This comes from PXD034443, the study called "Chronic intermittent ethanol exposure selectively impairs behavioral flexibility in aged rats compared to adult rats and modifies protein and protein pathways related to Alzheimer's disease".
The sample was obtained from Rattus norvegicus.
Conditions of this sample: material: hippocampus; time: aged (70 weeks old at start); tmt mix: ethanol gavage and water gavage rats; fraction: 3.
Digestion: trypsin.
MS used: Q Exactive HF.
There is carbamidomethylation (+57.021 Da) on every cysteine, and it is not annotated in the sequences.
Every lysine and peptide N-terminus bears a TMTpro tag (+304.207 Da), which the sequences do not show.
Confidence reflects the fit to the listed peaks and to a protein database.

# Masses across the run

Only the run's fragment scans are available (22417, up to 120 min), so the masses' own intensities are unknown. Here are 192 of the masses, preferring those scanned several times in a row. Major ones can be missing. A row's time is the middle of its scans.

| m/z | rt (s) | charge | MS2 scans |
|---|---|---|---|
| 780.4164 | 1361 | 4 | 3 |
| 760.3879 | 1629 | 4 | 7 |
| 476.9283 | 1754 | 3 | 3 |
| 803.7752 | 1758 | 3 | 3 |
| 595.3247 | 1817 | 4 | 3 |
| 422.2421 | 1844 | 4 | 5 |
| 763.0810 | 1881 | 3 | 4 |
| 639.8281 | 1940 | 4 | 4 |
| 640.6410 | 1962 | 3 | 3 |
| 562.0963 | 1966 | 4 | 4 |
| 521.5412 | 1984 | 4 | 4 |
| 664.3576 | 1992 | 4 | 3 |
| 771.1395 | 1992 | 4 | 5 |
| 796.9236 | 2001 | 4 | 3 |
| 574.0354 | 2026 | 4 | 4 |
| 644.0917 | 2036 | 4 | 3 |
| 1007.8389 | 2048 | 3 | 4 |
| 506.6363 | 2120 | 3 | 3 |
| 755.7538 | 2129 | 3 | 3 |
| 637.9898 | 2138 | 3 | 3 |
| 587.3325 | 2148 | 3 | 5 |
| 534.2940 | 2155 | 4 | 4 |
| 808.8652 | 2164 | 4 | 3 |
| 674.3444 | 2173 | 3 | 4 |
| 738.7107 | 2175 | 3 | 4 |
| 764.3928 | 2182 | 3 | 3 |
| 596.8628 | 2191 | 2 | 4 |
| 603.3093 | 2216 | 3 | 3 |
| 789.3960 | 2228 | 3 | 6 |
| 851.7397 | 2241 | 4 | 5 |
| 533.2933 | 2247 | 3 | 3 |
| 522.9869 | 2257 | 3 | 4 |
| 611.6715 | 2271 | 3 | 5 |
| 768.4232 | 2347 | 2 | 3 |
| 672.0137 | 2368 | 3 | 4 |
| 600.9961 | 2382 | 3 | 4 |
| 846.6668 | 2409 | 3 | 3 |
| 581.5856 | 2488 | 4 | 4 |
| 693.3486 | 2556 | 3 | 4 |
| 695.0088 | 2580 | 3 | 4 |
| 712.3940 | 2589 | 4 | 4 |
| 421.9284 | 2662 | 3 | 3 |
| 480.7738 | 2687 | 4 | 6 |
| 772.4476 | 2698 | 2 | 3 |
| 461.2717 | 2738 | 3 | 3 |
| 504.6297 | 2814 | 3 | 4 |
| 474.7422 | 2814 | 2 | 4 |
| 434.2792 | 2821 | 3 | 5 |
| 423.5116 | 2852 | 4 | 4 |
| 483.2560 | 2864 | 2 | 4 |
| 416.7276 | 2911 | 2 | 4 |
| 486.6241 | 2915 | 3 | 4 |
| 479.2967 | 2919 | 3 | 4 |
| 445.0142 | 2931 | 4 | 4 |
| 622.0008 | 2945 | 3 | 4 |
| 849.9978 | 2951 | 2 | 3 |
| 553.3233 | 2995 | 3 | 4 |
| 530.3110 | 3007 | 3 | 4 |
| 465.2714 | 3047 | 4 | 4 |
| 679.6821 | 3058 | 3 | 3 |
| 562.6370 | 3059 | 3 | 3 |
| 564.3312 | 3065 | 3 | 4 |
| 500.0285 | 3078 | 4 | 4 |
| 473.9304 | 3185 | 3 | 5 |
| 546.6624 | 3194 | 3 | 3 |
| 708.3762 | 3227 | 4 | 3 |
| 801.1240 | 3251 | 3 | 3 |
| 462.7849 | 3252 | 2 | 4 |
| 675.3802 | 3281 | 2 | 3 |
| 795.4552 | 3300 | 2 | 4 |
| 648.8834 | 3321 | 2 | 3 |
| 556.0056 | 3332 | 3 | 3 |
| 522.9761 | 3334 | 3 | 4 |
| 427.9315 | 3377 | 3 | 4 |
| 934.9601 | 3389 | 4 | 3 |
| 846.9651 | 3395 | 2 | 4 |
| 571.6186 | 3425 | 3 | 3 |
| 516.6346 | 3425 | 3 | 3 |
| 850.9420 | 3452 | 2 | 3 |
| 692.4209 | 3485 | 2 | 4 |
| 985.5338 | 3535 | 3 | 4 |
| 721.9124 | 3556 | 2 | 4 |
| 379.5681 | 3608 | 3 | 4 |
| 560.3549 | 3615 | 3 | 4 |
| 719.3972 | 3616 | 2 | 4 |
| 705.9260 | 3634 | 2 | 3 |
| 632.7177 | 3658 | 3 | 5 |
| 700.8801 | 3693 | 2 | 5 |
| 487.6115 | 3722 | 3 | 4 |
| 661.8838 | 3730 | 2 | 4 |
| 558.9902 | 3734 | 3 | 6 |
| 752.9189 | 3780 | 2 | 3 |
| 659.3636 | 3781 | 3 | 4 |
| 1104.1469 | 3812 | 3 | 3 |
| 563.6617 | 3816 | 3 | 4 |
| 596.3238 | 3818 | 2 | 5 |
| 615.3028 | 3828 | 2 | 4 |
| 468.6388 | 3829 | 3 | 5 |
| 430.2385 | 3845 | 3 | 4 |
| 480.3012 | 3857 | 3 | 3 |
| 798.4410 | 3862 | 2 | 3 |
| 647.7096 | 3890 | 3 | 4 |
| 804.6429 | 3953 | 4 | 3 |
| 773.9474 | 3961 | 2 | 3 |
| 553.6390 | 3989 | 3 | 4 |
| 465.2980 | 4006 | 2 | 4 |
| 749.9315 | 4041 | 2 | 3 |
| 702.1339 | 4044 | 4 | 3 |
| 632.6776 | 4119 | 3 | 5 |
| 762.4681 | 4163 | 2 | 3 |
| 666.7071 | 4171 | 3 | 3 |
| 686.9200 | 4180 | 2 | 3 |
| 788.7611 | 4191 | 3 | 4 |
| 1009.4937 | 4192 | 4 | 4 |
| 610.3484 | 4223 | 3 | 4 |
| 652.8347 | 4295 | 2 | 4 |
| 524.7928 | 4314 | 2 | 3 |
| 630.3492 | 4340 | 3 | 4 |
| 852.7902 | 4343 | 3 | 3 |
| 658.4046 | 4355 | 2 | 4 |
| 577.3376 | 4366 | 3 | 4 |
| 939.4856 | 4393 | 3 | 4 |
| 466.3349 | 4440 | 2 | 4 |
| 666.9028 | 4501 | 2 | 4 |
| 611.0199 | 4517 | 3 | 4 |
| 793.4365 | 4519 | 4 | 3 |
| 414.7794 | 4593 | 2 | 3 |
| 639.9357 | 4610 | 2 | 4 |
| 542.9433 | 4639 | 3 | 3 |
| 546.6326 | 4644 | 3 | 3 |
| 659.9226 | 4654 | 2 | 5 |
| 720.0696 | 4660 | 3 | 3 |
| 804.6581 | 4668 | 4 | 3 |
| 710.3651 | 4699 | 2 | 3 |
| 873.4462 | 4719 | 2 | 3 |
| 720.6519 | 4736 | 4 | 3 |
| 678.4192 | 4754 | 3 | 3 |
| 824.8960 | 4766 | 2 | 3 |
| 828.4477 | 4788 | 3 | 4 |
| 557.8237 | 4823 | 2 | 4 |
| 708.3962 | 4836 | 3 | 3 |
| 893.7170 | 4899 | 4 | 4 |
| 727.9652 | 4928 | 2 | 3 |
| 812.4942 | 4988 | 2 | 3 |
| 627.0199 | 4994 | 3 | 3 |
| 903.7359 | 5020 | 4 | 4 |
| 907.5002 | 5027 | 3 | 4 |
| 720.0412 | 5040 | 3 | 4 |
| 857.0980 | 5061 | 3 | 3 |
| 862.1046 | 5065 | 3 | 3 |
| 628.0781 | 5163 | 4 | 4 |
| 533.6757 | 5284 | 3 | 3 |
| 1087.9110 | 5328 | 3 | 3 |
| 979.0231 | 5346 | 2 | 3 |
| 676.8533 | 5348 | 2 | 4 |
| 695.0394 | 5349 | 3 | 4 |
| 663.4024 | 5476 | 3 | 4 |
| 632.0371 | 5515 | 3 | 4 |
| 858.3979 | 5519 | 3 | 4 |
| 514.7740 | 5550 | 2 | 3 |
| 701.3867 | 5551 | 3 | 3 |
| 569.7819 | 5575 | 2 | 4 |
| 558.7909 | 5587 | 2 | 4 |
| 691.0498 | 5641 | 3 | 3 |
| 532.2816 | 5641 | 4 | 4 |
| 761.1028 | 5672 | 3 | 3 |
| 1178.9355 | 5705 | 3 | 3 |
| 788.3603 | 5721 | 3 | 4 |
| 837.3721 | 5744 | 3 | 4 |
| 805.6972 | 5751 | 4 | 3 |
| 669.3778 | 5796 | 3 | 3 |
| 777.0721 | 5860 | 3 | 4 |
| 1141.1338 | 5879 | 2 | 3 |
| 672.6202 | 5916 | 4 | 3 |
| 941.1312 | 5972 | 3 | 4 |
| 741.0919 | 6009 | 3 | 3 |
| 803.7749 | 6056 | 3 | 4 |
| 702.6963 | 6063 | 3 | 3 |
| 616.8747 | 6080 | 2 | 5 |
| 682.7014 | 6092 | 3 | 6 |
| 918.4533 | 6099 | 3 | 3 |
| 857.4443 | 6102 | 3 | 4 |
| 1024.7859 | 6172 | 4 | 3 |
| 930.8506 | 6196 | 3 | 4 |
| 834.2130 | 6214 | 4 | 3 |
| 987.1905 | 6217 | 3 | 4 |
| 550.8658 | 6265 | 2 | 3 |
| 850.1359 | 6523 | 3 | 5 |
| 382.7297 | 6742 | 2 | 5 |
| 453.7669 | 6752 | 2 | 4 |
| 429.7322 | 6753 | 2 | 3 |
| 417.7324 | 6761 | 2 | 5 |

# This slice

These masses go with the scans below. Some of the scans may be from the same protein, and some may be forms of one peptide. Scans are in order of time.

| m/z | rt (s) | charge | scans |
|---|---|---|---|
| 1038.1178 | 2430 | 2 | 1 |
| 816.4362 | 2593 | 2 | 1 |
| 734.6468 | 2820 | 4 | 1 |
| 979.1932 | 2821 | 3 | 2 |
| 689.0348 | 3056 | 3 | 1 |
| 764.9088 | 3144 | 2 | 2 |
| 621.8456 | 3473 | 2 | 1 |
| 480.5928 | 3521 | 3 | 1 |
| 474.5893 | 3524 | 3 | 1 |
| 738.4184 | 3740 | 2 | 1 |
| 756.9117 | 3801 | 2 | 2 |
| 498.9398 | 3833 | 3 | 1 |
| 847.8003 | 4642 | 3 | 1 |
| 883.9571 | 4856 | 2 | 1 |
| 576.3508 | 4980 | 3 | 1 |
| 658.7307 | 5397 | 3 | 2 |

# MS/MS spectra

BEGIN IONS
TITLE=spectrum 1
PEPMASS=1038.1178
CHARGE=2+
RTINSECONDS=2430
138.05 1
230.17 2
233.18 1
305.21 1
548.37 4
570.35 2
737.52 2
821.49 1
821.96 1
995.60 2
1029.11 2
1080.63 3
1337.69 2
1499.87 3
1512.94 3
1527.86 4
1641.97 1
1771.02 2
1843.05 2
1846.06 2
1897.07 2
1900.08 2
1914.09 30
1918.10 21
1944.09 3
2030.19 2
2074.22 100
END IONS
Ranking: unknown

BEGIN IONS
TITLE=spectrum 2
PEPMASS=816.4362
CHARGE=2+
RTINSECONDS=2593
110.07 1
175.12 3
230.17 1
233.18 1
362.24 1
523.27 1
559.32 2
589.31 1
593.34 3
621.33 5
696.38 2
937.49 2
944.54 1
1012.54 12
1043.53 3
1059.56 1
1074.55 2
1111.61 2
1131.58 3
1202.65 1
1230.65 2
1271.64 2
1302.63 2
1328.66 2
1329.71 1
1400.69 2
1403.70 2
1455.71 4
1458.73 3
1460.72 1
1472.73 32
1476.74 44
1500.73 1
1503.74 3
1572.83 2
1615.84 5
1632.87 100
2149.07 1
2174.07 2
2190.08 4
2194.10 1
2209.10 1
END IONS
Ranking:
- GCVPAFHGVVER: strong
Ions assigned:
110.07,Imm-H
175.12,y1+
362.24,b1+
559.32,y5+
593.34,a3+
621.33,b3+
696.38,y6+

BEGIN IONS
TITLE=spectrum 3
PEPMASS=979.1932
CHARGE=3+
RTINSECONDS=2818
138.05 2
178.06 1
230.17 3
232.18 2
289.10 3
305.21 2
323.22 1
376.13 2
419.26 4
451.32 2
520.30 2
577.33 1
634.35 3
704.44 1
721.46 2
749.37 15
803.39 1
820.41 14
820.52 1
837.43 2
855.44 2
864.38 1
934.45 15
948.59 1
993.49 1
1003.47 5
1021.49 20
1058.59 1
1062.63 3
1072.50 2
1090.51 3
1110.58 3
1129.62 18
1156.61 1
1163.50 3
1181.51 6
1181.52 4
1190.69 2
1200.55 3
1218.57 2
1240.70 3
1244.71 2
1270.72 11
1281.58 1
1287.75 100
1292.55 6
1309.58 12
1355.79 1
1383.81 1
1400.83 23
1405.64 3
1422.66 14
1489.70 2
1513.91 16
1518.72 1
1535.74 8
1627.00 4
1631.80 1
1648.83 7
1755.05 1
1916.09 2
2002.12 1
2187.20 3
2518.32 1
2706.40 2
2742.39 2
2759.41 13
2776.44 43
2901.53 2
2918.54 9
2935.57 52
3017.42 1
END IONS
Ranking:
- NTNDANSCQIIIPQNQVNRK: very strong
Ions assigned:
289.10,int. CQ
305.21,cleaved tag
376.13,int. SCQ
419.26,b1+
451.32,y1+
520.30,b2+
634.35,b3+
704.44,y3-NH3+
721.46,y3+
749.37,b4+
803.39,b5-NH3+
820.41,b5+
820.52,y4+
934.45,b6+
948.59,y5+
993.49,a7+
1003.47,b7-H2O+
1021.49,b7+
1058.59,y15++
1062.63,y6+
1163.50,b8-H2O+
1181.52,b8+
1190.69,y7+
1270.72,y8-NH3+
1281.58,a9+
1287.75,y8+
1292.55,b9-NH3+
1309.58,b9+
1383.81,y9-NH3+
1400.83,y9+
1405.64,b10-NH3+
1422.66,b10+
1513.91,y10+
1518.72,b11-NH3+
1535.74,b11+
1627.00,y11+
1631.80,b12-NH3+
1648.83,b12+
1755.05,y12+
2002.12,y14+
2187.20,y16+
2935.57,precursor+

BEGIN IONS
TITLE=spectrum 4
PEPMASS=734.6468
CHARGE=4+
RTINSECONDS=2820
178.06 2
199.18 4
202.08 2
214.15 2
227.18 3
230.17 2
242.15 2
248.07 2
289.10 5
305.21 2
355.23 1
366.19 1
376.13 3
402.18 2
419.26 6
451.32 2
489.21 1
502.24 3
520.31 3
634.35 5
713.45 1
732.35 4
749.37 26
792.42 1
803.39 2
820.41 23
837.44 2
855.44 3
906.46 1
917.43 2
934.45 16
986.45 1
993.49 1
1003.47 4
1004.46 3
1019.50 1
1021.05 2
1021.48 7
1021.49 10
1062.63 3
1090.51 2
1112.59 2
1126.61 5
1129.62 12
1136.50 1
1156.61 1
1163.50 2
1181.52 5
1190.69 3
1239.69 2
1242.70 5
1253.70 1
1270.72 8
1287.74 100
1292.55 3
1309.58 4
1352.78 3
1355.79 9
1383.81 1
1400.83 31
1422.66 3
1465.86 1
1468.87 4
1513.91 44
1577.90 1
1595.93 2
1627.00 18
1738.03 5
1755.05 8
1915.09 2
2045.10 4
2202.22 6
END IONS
The same neutral mass as scan 3, at another charge and at about the same time. Recurring here: scan 3's y1+, y6+, y7+, y8+, y9+, y10+, y11+ and y12+.
Ranking:
- NTNDANSCQIIIPQNQVNRK: very strong
Ions assigned:
199.18,int. II-CO
202.08,int. NS
214.15,int. QI-CO
227.18,int. II
242.15,int. QI
248.07,int. SC
289.10,int. CQ
305.21,cleaved tag
355.23,int. QII
376.13,int. SCQ
402.18,int. CQI
419.26,b1+
451.32,y1+
489.21,int. SCQI
520.31,b2+
634.35,b3+
732.35,b4-NH3+
749.37,b4+
792.42,a5+
803.39,b5-NH3+
820.41,b5+
906.46,a6+
917.43,b6-NH3+
934.45,b6+
993.49,a7+
1003.47,b7-H2O+
1004.46,b7-NH3+
1021.49,b7+
1062.63,y6+
1163.50,b8-H2O+
1181.52,b8+
1190.69,y7+
1270.72,y8-NH3+
1287.74,y8+
1292.55,b9-NH3+
1309.58,b9+
1383.81,y9-NH3+
1400.83,y9+
1422.66,b10+
1513.91,y10+
1627.00,y11+
1738.03,y12-NH3+
1755.05,y12+
1915.09,y13+

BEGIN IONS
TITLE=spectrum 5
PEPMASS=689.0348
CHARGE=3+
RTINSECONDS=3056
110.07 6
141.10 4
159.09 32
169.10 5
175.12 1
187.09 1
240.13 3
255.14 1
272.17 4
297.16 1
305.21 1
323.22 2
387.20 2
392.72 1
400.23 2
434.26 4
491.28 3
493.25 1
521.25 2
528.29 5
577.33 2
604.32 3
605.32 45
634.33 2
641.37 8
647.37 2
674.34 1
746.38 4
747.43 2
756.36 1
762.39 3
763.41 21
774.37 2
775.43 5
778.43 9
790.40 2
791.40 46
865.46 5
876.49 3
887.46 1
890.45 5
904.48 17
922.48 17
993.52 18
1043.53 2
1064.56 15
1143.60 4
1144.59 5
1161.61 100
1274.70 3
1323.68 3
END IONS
Ranking:
- EGNWLPAAGSHLQQPR: very strong
Ions assigned:
110.07,Imm-H
141.10,int. PA-CO
159.09,Imm-W
169.10,int. PA
175.12,y1+
240.13,int. PAA
255.14,y2-NH3+
272.17,y2+
297.16,int. PAAG
305.21,cleaved tag
400.23,y3+
434.26,b1+
491.28,b2+
521.25,int. PAAGSH
528.29,y4+
577.33,a3+
605.32,b3+
641.37,y5+
763.41,a4+
774.37,b4-NH3+
778.43,y6+
791.40,b4+
865.46,y7+
876.49,a5+
887.46,b5-NH3+
904.48,b5+
922.48,y8+
993.52,y9+
1064.56,y10+
1144.59,y11-NH3+
1161.61,y11+
1274.70,y12+

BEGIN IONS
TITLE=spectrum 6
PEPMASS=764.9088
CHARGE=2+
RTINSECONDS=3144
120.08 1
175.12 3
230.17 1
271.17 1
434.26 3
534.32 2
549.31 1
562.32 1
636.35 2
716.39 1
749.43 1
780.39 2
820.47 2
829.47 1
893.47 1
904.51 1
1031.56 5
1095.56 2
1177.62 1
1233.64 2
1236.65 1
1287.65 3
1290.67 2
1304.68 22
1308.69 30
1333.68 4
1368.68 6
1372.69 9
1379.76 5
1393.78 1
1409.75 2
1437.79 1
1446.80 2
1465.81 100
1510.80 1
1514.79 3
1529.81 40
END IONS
Ranking:
- EQM[Oxidation]AISGGFIR: strong
Ions assigned:
120.08,Imm-F
175.12,y1+
271.17,y2-NH3+
434.26,b1+
534.32,a2+
549.31,y5+
562.32,b2+
636.35,y6+
716.39,b4-CH4SO+
749.43,y7+
780.39,b4+
820.47,y8+
829.47,b5-CH4SO+
893.47,b5+
1031.56,y10-CH4SO+
1095.56,y10+
1177.62,b9-CH4SO+

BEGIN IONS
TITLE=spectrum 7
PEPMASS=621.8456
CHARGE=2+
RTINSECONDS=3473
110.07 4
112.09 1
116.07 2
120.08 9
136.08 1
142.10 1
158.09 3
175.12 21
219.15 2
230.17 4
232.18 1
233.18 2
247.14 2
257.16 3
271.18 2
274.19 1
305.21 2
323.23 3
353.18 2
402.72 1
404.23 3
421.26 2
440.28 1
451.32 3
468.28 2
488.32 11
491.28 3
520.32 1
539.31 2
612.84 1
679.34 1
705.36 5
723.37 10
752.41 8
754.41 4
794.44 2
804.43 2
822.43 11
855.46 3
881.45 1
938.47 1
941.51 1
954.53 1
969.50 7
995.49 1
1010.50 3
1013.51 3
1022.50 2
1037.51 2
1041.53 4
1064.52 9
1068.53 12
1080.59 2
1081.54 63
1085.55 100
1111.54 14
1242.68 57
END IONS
Ranking:
- GEMTVFVR: very strong
Ions assigned:
112.09,Imm-R-NH3
120.08,Imm-F
158.09,y1-NH3+
175.12,y1+
257.16,y2-NH3+
274.19,y2+
305.21,cleaved tag
404.23,y3-NH3+
421.26,y3+
491.28,b2+
520.32,y4+
612.84,precursor-H2O++
705.36,b4-H2O+
723.37,b4+
752.41,y6+
794.44,a5+
804.43,b5-H2O+
822.43,b5+
881.45,y7+
941.51,a6+
969.50,b6+
1242.68,precursor+

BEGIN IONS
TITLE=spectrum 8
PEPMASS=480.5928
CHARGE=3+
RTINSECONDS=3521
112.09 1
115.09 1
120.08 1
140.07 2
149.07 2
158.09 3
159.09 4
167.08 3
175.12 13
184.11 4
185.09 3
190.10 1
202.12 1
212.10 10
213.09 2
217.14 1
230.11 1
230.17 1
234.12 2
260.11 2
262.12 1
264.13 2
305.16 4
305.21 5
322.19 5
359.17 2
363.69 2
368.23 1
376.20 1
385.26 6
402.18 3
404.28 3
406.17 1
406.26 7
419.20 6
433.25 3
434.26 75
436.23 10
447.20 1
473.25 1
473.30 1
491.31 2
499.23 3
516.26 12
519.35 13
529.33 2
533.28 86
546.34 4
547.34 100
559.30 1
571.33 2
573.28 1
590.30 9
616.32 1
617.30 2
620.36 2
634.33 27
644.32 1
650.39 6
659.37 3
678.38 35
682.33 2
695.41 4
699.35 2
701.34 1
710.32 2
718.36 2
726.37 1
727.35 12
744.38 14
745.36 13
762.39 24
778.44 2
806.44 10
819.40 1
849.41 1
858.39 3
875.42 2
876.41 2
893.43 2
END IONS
Ranking:
- ELMQTPNFR: very strong
Ions assigned:
112.09,Imm-R-NH3
120.08,Imm-F
158.09,y1-NH3+
175.12,y1+
184.11,int. PN-CO
202.12,int. QT-CO
212.10,int. PN
230.11,int. QT
234.12,int. NF-CO
260.11,int. MQ
262.12,int. NF
305.16,y2-NH3+
305.21,cleaved tag
322.19,y2+
359.17,int. PNF
406.26,a1+
419.20,y3-NH3+
434.26,b1+
436.23,y3+
516.26,y4-NH3+
519.35,a2+
529.33,b2-H2O+
533.28,y4+
547.34,b2+
616.32,y5-H2O+
617.30,y5-NH3+
634.33,y5+
650.39,a3+
678.38,b3+
744.38,y6-H2O+
745.36,y6-NH3+
762.39,y6+
778.44,a4+
806.44,b4+
875.42,y7-H2O+
876.41,y7-NH3+
893.43,y7+

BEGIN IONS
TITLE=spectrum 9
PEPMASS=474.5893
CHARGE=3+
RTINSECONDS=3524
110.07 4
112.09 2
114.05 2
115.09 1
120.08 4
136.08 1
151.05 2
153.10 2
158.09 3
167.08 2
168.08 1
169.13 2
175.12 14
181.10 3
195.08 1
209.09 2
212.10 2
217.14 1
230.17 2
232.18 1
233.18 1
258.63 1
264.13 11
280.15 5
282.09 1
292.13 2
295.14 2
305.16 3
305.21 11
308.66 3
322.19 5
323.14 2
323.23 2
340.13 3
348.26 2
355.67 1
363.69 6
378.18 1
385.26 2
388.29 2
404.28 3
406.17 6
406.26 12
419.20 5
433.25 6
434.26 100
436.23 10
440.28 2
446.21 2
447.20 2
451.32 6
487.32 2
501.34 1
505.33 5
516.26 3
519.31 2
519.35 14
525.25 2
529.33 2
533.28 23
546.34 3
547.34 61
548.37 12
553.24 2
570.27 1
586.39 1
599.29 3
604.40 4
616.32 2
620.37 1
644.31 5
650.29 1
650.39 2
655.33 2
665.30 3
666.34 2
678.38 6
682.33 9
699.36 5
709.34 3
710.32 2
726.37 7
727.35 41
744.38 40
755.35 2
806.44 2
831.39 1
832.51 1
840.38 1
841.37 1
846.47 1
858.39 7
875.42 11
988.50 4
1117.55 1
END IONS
Relative to scan 8, this peptide measures about 18.01 Da lighter. The peaks in common include that scan's b1+, b2+, b3+, b4+, y1+, y2+, y3+ and y4+. Moved by the same mass: that scan's y5+ to 616.32, y6+ to 744.38, y7+ to 875.42.
Ranking:
- ELMQT[Dehydrated]PNFR: strong
Ions assigned:
112.09,Imm-R-NH3
120.08,Imm-F
153.10,int. T[Dehydrated]P-CO
158.09,y1-NH3+
175.12,y1+
181.10,int. T[Dehydrated]P
212.10,int. QT[Dehydrated]
258.63,y4-NH3++
295.14,int. T[Dehydrated]PN
305.16,y2-NH3+
305.21,cleaved tag
308.66,y5++
322.19,y2+
363.69,y6-H2O++
406.26,a1+
419.20,y3-NH3+
434.26,b1+
436.23,y3+
516.26,y4-NH3+
519.35,a2+
529.33,b2-H2O+
533.28,y4+
547.34,b2+
599.29,y5-NH3+
616.32,y5+
650.39,a3+
678.38,b3+
726.37,y6-H2O+
727.35,y6-NH3+
744.38,y6+
806.44,b4+
858.39,y7-NH3+
875.42,y7+
988.50,y8+

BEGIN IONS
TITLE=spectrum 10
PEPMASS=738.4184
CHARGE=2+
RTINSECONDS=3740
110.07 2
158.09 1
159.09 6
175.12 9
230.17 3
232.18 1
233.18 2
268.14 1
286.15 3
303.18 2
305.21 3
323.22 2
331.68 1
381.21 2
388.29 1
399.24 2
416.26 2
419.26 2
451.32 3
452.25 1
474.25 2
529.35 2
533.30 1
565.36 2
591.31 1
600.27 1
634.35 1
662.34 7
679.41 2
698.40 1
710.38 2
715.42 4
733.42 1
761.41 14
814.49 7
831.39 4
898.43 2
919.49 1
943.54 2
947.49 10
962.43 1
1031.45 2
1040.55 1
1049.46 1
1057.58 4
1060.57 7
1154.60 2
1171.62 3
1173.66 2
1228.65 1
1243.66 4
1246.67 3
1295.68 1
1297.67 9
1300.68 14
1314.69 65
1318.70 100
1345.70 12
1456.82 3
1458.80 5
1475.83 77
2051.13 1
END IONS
Ranking:
- NNEVWLIQR: very strong
Ions assigned:
158.09,y1-NH3+
159.09,Imm-W
175.12,y1+
286.15,y2-NH3+
303.18,y2+
305.21,cleaved tag
399.24,y3-NH3+
416.26,y3+
419.26,b1+
529.35,y4+
533.30,b2+
634.35,a3+
662.34,b3+
698.40,y5-NH3+
715.42,y5+
733.42,a4+
761.41,b4+
814.49,y6+
919.49,a5+
943.54,y7+
947.49,b5+
1040.55,y8-NH3+
1057.58,y8+
1060.57,b6+
1173.66,b7+
1475.83,precursor+

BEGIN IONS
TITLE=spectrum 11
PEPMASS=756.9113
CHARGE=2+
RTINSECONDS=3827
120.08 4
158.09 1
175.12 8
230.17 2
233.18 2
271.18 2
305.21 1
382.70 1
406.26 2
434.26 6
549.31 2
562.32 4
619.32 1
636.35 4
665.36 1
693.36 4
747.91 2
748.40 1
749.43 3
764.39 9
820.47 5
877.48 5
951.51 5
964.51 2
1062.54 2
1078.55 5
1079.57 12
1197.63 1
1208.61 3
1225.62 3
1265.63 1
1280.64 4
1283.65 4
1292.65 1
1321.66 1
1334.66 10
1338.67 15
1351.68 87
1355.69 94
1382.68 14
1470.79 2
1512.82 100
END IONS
Against scan 6, the neutral mass is about 16.00 Da lighter. Recurring here: that scan's b1+, b2+, y1+, y5+, y6+, y7+ and y8+. Moved by the same mass: that scan's b4+ to 764.39, b5+ to 877.48, y10+ to 1079.57.
Ranking:
- EQMAISGGFIR: very strong
Ions assigned:
120.08,Imm-F
158.09,y1-NH3+
175.12,y1+
271.18,y2-NH3+
305.21,cleaved tag
406.26,a1+
434.26,b1+
549.31,y5+
562.32,b2+
619.32,y6-NH3+
636.35,y6+
665.36,a3+
693.36,b3+
747.91,precursor-H2O++
748.40,precursor-NH3++
749.43,y7+
764.39,b4+
820.47,y8+
877.48,b5+
951.51,y9+
964.51,b6+
1062.54,y10-NH3+
1078.55,b8+
1079.57,y10+
1197.63,a9+
1225.62,b9+
1512.82,precursor+

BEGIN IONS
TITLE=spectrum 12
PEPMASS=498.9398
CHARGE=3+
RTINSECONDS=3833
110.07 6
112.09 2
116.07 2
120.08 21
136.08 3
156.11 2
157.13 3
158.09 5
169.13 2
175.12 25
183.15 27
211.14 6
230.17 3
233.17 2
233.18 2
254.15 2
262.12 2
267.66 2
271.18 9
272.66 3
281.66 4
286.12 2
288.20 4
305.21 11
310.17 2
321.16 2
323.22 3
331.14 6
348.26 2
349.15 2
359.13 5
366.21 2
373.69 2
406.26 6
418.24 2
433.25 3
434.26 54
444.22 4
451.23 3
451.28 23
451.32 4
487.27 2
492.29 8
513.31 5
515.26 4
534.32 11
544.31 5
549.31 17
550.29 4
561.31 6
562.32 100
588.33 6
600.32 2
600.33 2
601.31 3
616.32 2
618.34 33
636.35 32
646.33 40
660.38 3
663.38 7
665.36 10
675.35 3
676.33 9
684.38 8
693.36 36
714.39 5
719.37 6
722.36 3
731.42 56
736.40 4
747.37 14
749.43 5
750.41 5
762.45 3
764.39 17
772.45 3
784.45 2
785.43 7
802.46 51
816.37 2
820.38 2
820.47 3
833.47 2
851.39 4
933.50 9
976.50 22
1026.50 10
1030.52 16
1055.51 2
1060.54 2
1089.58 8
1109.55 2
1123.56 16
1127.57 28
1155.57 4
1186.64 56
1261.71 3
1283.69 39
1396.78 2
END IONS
Against scan 11, this peptide measures about 18.01 Da lighter. Recurring here: that scan's b1+, b2+, b3+, b4+, y1+ and y5+. Shifted by that mass: scan 11's b8+ to 1060.54, y6+ to 618.34, y7+ to 731.42, y8+ to 802.46, y9+ to 933.50.
Ranking:
- EQMAIS[Dehydrated]GGFIR: strong
Ions assigned:
112.09,Imm-R-NH3
120.08,Imm-F
158.09,y1-NH3+
175.12,y1+
254.15,int. AIS[Dehydrated]
262.12,int. GGF
271.18,y2-NH3+
288.20,y2+
305.21,cleaved tag
331.14,int. S[Dehydrated]GGF
366.21,y7++
406.26,a1+
418.24,y3-NH3+
434.26,b1+
444.22,int. QMAI
492.29,y4+
534.32,a2+
544.31,b2-H2O+
549.31,y5+
562.32,b2+
600.32,y6-H2O+
601.31,y6-NH3+
618.34,y6+
665.36,a3+
675.35,b3-H2O+
676.33,b3-NH3+
693.36,b3+
714.39,y7-NH3+
731.42,y7+
736.40,a4+
747.37,b4-NH3+
764.39,b4+
784.45,y8-H2O+
785.43,y8-NH3+
802.46,y8+
933.50,y9+
1060.54,b8+

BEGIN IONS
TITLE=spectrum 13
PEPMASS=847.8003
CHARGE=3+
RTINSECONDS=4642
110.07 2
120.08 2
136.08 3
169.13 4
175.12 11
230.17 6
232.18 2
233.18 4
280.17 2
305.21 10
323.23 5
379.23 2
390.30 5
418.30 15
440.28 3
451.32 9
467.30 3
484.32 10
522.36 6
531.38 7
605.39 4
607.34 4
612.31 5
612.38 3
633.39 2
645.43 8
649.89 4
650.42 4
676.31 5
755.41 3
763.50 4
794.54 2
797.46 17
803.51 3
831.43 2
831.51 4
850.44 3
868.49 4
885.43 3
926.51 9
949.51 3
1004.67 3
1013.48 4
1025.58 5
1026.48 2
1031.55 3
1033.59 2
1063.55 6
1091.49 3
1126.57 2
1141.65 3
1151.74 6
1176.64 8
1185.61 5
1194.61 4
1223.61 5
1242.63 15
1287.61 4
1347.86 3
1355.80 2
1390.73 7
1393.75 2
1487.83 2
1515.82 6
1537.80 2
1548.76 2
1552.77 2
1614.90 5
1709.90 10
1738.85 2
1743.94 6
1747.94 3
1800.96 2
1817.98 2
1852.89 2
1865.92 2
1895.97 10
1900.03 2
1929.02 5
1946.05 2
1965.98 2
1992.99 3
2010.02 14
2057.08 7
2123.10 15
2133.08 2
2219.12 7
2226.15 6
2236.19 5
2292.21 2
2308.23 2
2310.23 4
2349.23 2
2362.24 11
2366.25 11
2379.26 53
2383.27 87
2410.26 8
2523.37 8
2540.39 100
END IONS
Ranking:
- LQGSCVNISTEDGLLQAK: strong
Ions assigned:
305.21,cleaved tag
390.30,a1+
418.30,b1+
451.32,y1+
522.36,y2+
633.39,y3-NH3+
650.42,y3+
763.50,y4+
850.44,b5+
949.51,b6+
1063.55,b7+
1176.64,b8+

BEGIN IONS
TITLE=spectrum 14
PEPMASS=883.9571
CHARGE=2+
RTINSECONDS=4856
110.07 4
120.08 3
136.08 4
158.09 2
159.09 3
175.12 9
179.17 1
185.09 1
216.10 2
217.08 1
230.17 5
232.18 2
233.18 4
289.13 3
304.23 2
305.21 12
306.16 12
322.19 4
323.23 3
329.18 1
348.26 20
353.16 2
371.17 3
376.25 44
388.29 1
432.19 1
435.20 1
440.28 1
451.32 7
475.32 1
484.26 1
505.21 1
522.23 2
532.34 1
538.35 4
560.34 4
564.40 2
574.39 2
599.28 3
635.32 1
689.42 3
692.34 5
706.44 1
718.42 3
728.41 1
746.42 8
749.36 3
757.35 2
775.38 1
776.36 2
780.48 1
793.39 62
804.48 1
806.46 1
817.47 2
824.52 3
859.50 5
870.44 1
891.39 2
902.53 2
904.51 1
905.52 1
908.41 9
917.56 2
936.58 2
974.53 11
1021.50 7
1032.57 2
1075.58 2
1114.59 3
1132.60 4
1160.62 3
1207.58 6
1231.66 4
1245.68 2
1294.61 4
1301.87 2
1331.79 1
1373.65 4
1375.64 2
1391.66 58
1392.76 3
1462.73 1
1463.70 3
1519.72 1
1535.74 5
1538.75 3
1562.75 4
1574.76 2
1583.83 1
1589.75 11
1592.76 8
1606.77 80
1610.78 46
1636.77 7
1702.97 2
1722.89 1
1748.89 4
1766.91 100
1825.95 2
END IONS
Ranking:
- APSWIDTGLSEMR: very strong
Ions assigned:
158.09,y1-NH3+
159.09,Imm-W
175.12,y1+
185.09,int. PS
217.08,int. DT
289.13,y2-NH3+
305.21,cleaved tag
306.16,y2+
348.26,a1+
353.16,int. PSW-H2O
371.17,int. PSW
376.25,b1+
435.20,y3+
484.26,int. PSWI
505.21,y4-NH3+
522.23,y4+
532.34,a3+
560.34,b3+
599.28,int. PSWID
635.32,y5+
692.34,y6+
718.42,a4+
728.41,b4-H2O+
746.42,b4+
775.38,y7-H2O+
776.36,y7-NH3+
793.39,y7+
859.50,b5+
891.39,y8-NH3+
908.41,y8+
974.53,b6+
1021.50,y9+
1075.58,b7+
1114.59,b8-H2O+
1132.60,b8+
1207.58,y10+
1245.68,b9+
1294.61,y11+
1373.65,y12-H2O+
1391.66,y12+
1766.91,precursor+
Likely co-fragmented peptide: GIVDQSQQAYQEAFEISK (3+, m/z 883.80): y1+ 451.32, b2+ 475.32, y2+ 538.35, b3+ 574.39, b4+ 689.42, y4+ 780.48, b5+ 817.47, b6+ 904.51, b7+ 1032.57, b8+ 1160.62, b9+ 1231.66

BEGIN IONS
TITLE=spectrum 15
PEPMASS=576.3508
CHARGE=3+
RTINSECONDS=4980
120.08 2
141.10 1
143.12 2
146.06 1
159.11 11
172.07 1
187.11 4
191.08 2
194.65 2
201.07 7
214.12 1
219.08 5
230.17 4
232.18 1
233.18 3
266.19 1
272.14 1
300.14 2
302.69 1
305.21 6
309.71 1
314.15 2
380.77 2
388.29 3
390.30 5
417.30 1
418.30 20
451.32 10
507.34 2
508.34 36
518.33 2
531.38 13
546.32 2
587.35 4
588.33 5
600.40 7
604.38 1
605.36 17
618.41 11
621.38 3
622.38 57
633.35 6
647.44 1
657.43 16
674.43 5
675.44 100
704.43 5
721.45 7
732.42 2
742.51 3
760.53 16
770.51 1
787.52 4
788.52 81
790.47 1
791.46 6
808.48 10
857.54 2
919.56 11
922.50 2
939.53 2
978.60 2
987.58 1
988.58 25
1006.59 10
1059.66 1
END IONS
Ranking:
- ILSGIMSVNGK: very strong
Ions assigned:
159.11,int. SV-CO
172.07,int. NG
187.11,int. SV
191.08,int. MS-CO
201.07,int. MS-H2O
214.12,int. VN
219.08,int. MS
305.21,cleaved tag
390.30,a1+
418.30,b1+
451.32,y1+
508.34,y2+
531.38,b2+
600.40,b3-H2O+
604.38,y3-H2O+
605.36,y3-NH3+
618.41,b3+
622.38,y3+
647.44,a4+
657.43,b4-H2O+
675.44,b4+
704.43,y4-NH3+
721.45,y4+
760.53,a5+
770.51,b5-H2O+
788.52,b5+
790.47,y5-H2O+
791.46,y5-NH3+
808.48,y5+
919.56,b6+
922.50,y6-NH3+
939.53,y6+
978.60,a7+
988.58,b7-H2O+
1006.59,b7+

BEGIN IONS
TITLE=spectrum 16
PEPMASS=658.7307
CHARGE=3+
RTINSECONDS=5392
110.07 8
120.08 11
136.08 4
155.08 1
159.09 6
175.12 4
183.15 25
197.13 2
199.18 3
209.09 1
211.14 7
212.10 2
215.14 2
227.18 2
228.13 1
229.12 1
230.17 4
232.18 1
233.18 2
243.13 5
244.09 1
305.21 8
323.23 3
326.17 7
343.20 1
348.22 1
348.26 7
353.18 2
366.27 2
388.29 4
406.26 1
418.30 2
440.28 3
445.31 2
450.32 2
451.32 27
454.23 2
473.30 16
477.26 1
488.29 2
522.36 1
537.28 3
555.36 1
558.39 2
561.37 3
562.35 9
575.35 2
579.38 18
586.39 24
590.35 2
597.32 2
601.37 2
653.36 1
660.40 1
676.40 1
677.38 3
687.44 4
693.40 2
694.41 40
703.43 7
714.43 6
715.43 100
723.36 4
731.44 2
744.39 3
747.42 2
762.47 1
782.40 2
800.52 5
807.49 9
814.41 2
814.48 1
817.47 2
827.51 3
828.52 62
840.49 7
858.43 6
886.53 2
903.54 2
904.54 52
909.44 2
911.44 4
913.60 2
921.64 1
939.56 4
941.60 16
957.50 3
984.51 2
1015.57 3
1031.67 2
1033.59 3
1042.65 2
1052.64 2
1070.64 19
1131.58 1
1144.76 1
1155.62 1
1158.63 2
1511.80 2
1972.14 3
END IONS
Ranking:
- PALELLEPIDQK: very strong
Ions assigned:
183.15,int. PI-CO
199.18,int. LL-CO
211.14,int. PI
215.14,int. LE-CO
227.18,int. LL
229.12,int. ID
243.13,int. LE
244.09,int. DQ
305.21,cleaved tag
326.17,int. PID
445.31,a2+
451.32,y1+
454.23,int. PIDQ
473.30,b2+
558.39,a3+
561.37,y2-H2O+
562.35,y2-NH3+
579.38,y2+
586.39,b3+
676.40,y3-H2O+
677.38,y3-NH3+
687.44,a4+
694.41,y3+
715.43,b4+
800.52,a5+
807.49,y4+
828.52,b5+
886.53,y5-H2O+
904.54,y5+
913.60,a6+
941.60,b6+
1015.57,y6-H2O+
1033.59,y6+
1042.65,a7+
1052.64,b7-H2O+
1070.64,b7+

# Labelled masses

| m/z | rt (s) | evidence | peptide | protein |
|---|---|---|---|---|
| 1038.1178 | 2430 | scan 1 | unassigned | - |
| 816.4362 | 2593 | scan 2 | GCVPAFHGVVER | Itpka |
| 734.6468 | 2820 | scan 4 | NTNDANSCQIIIPQNQVNRK | Gdi1 (or a close relative) |
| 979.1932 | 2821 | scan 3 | NTNDANSCQIIIPQNQVNRK | Gdi1 (or a close relative) |
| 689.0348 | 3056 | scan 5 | EGNWLPAAGSHLQQPR | Itpka |
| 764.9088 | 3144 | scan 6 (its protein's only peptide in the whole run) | EQM[Oxidation]AISGGFIR | Snap25 (rests on one peptide) |
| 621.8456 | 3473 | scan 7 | GEMTVFVR | Hebp2 |
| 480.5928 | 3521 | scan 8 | ELMQTPNFR | Gpd1 |
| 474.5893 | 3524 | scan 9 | ELMQT[Dehydrated]PNFR | Gpd1 |
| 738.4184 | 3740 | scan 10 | NNEVWLIQR | Hebp2 |
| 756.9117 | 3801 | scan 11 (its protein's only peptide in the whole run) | EQMAISGGFIR | Snap25 (rests on one peptide) |
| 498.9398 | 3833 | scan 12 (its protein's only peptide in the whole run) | EQMAIS[Dehydrated]GGFIR | Snap25 (rests on one peptide) |
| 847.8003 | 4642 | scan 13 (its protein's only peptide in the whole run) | LQGSCVNISTEDGLLQAK | Fam185a (rests on one peptide) |
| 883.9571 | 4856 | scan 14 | APSWIDTGLSEMR | Cryab |
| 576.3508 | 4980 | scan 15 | ILSGIMSVNGK | Gdi1 (or a close relative) |
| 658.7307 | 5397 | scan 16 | PALELLEPIDQK | Gdi1 |

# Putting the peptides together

- Scans 2 and 5: 2 peptides of Inositol-trisphosphate 3-kinase A (Itpka, P17105). These scans cover residues 101-116 and 227-238 of its 459 residues.
- Scans 3, 4, 15 and 16: 3 peptides of Rab GDP dissociation inhibitor alpha (Gdi1, P50398). These scans cover residues 18-28, 310-329 and 368-379 of its 447 residues. 2 of the peptides could also come from a close relative.
- Scans 7 and 10: 2 peptides of Heme-binding protein 2 (Hebp2, A6JPA3). These scans cover residues 131-138 and 187-195 of its 203 residues.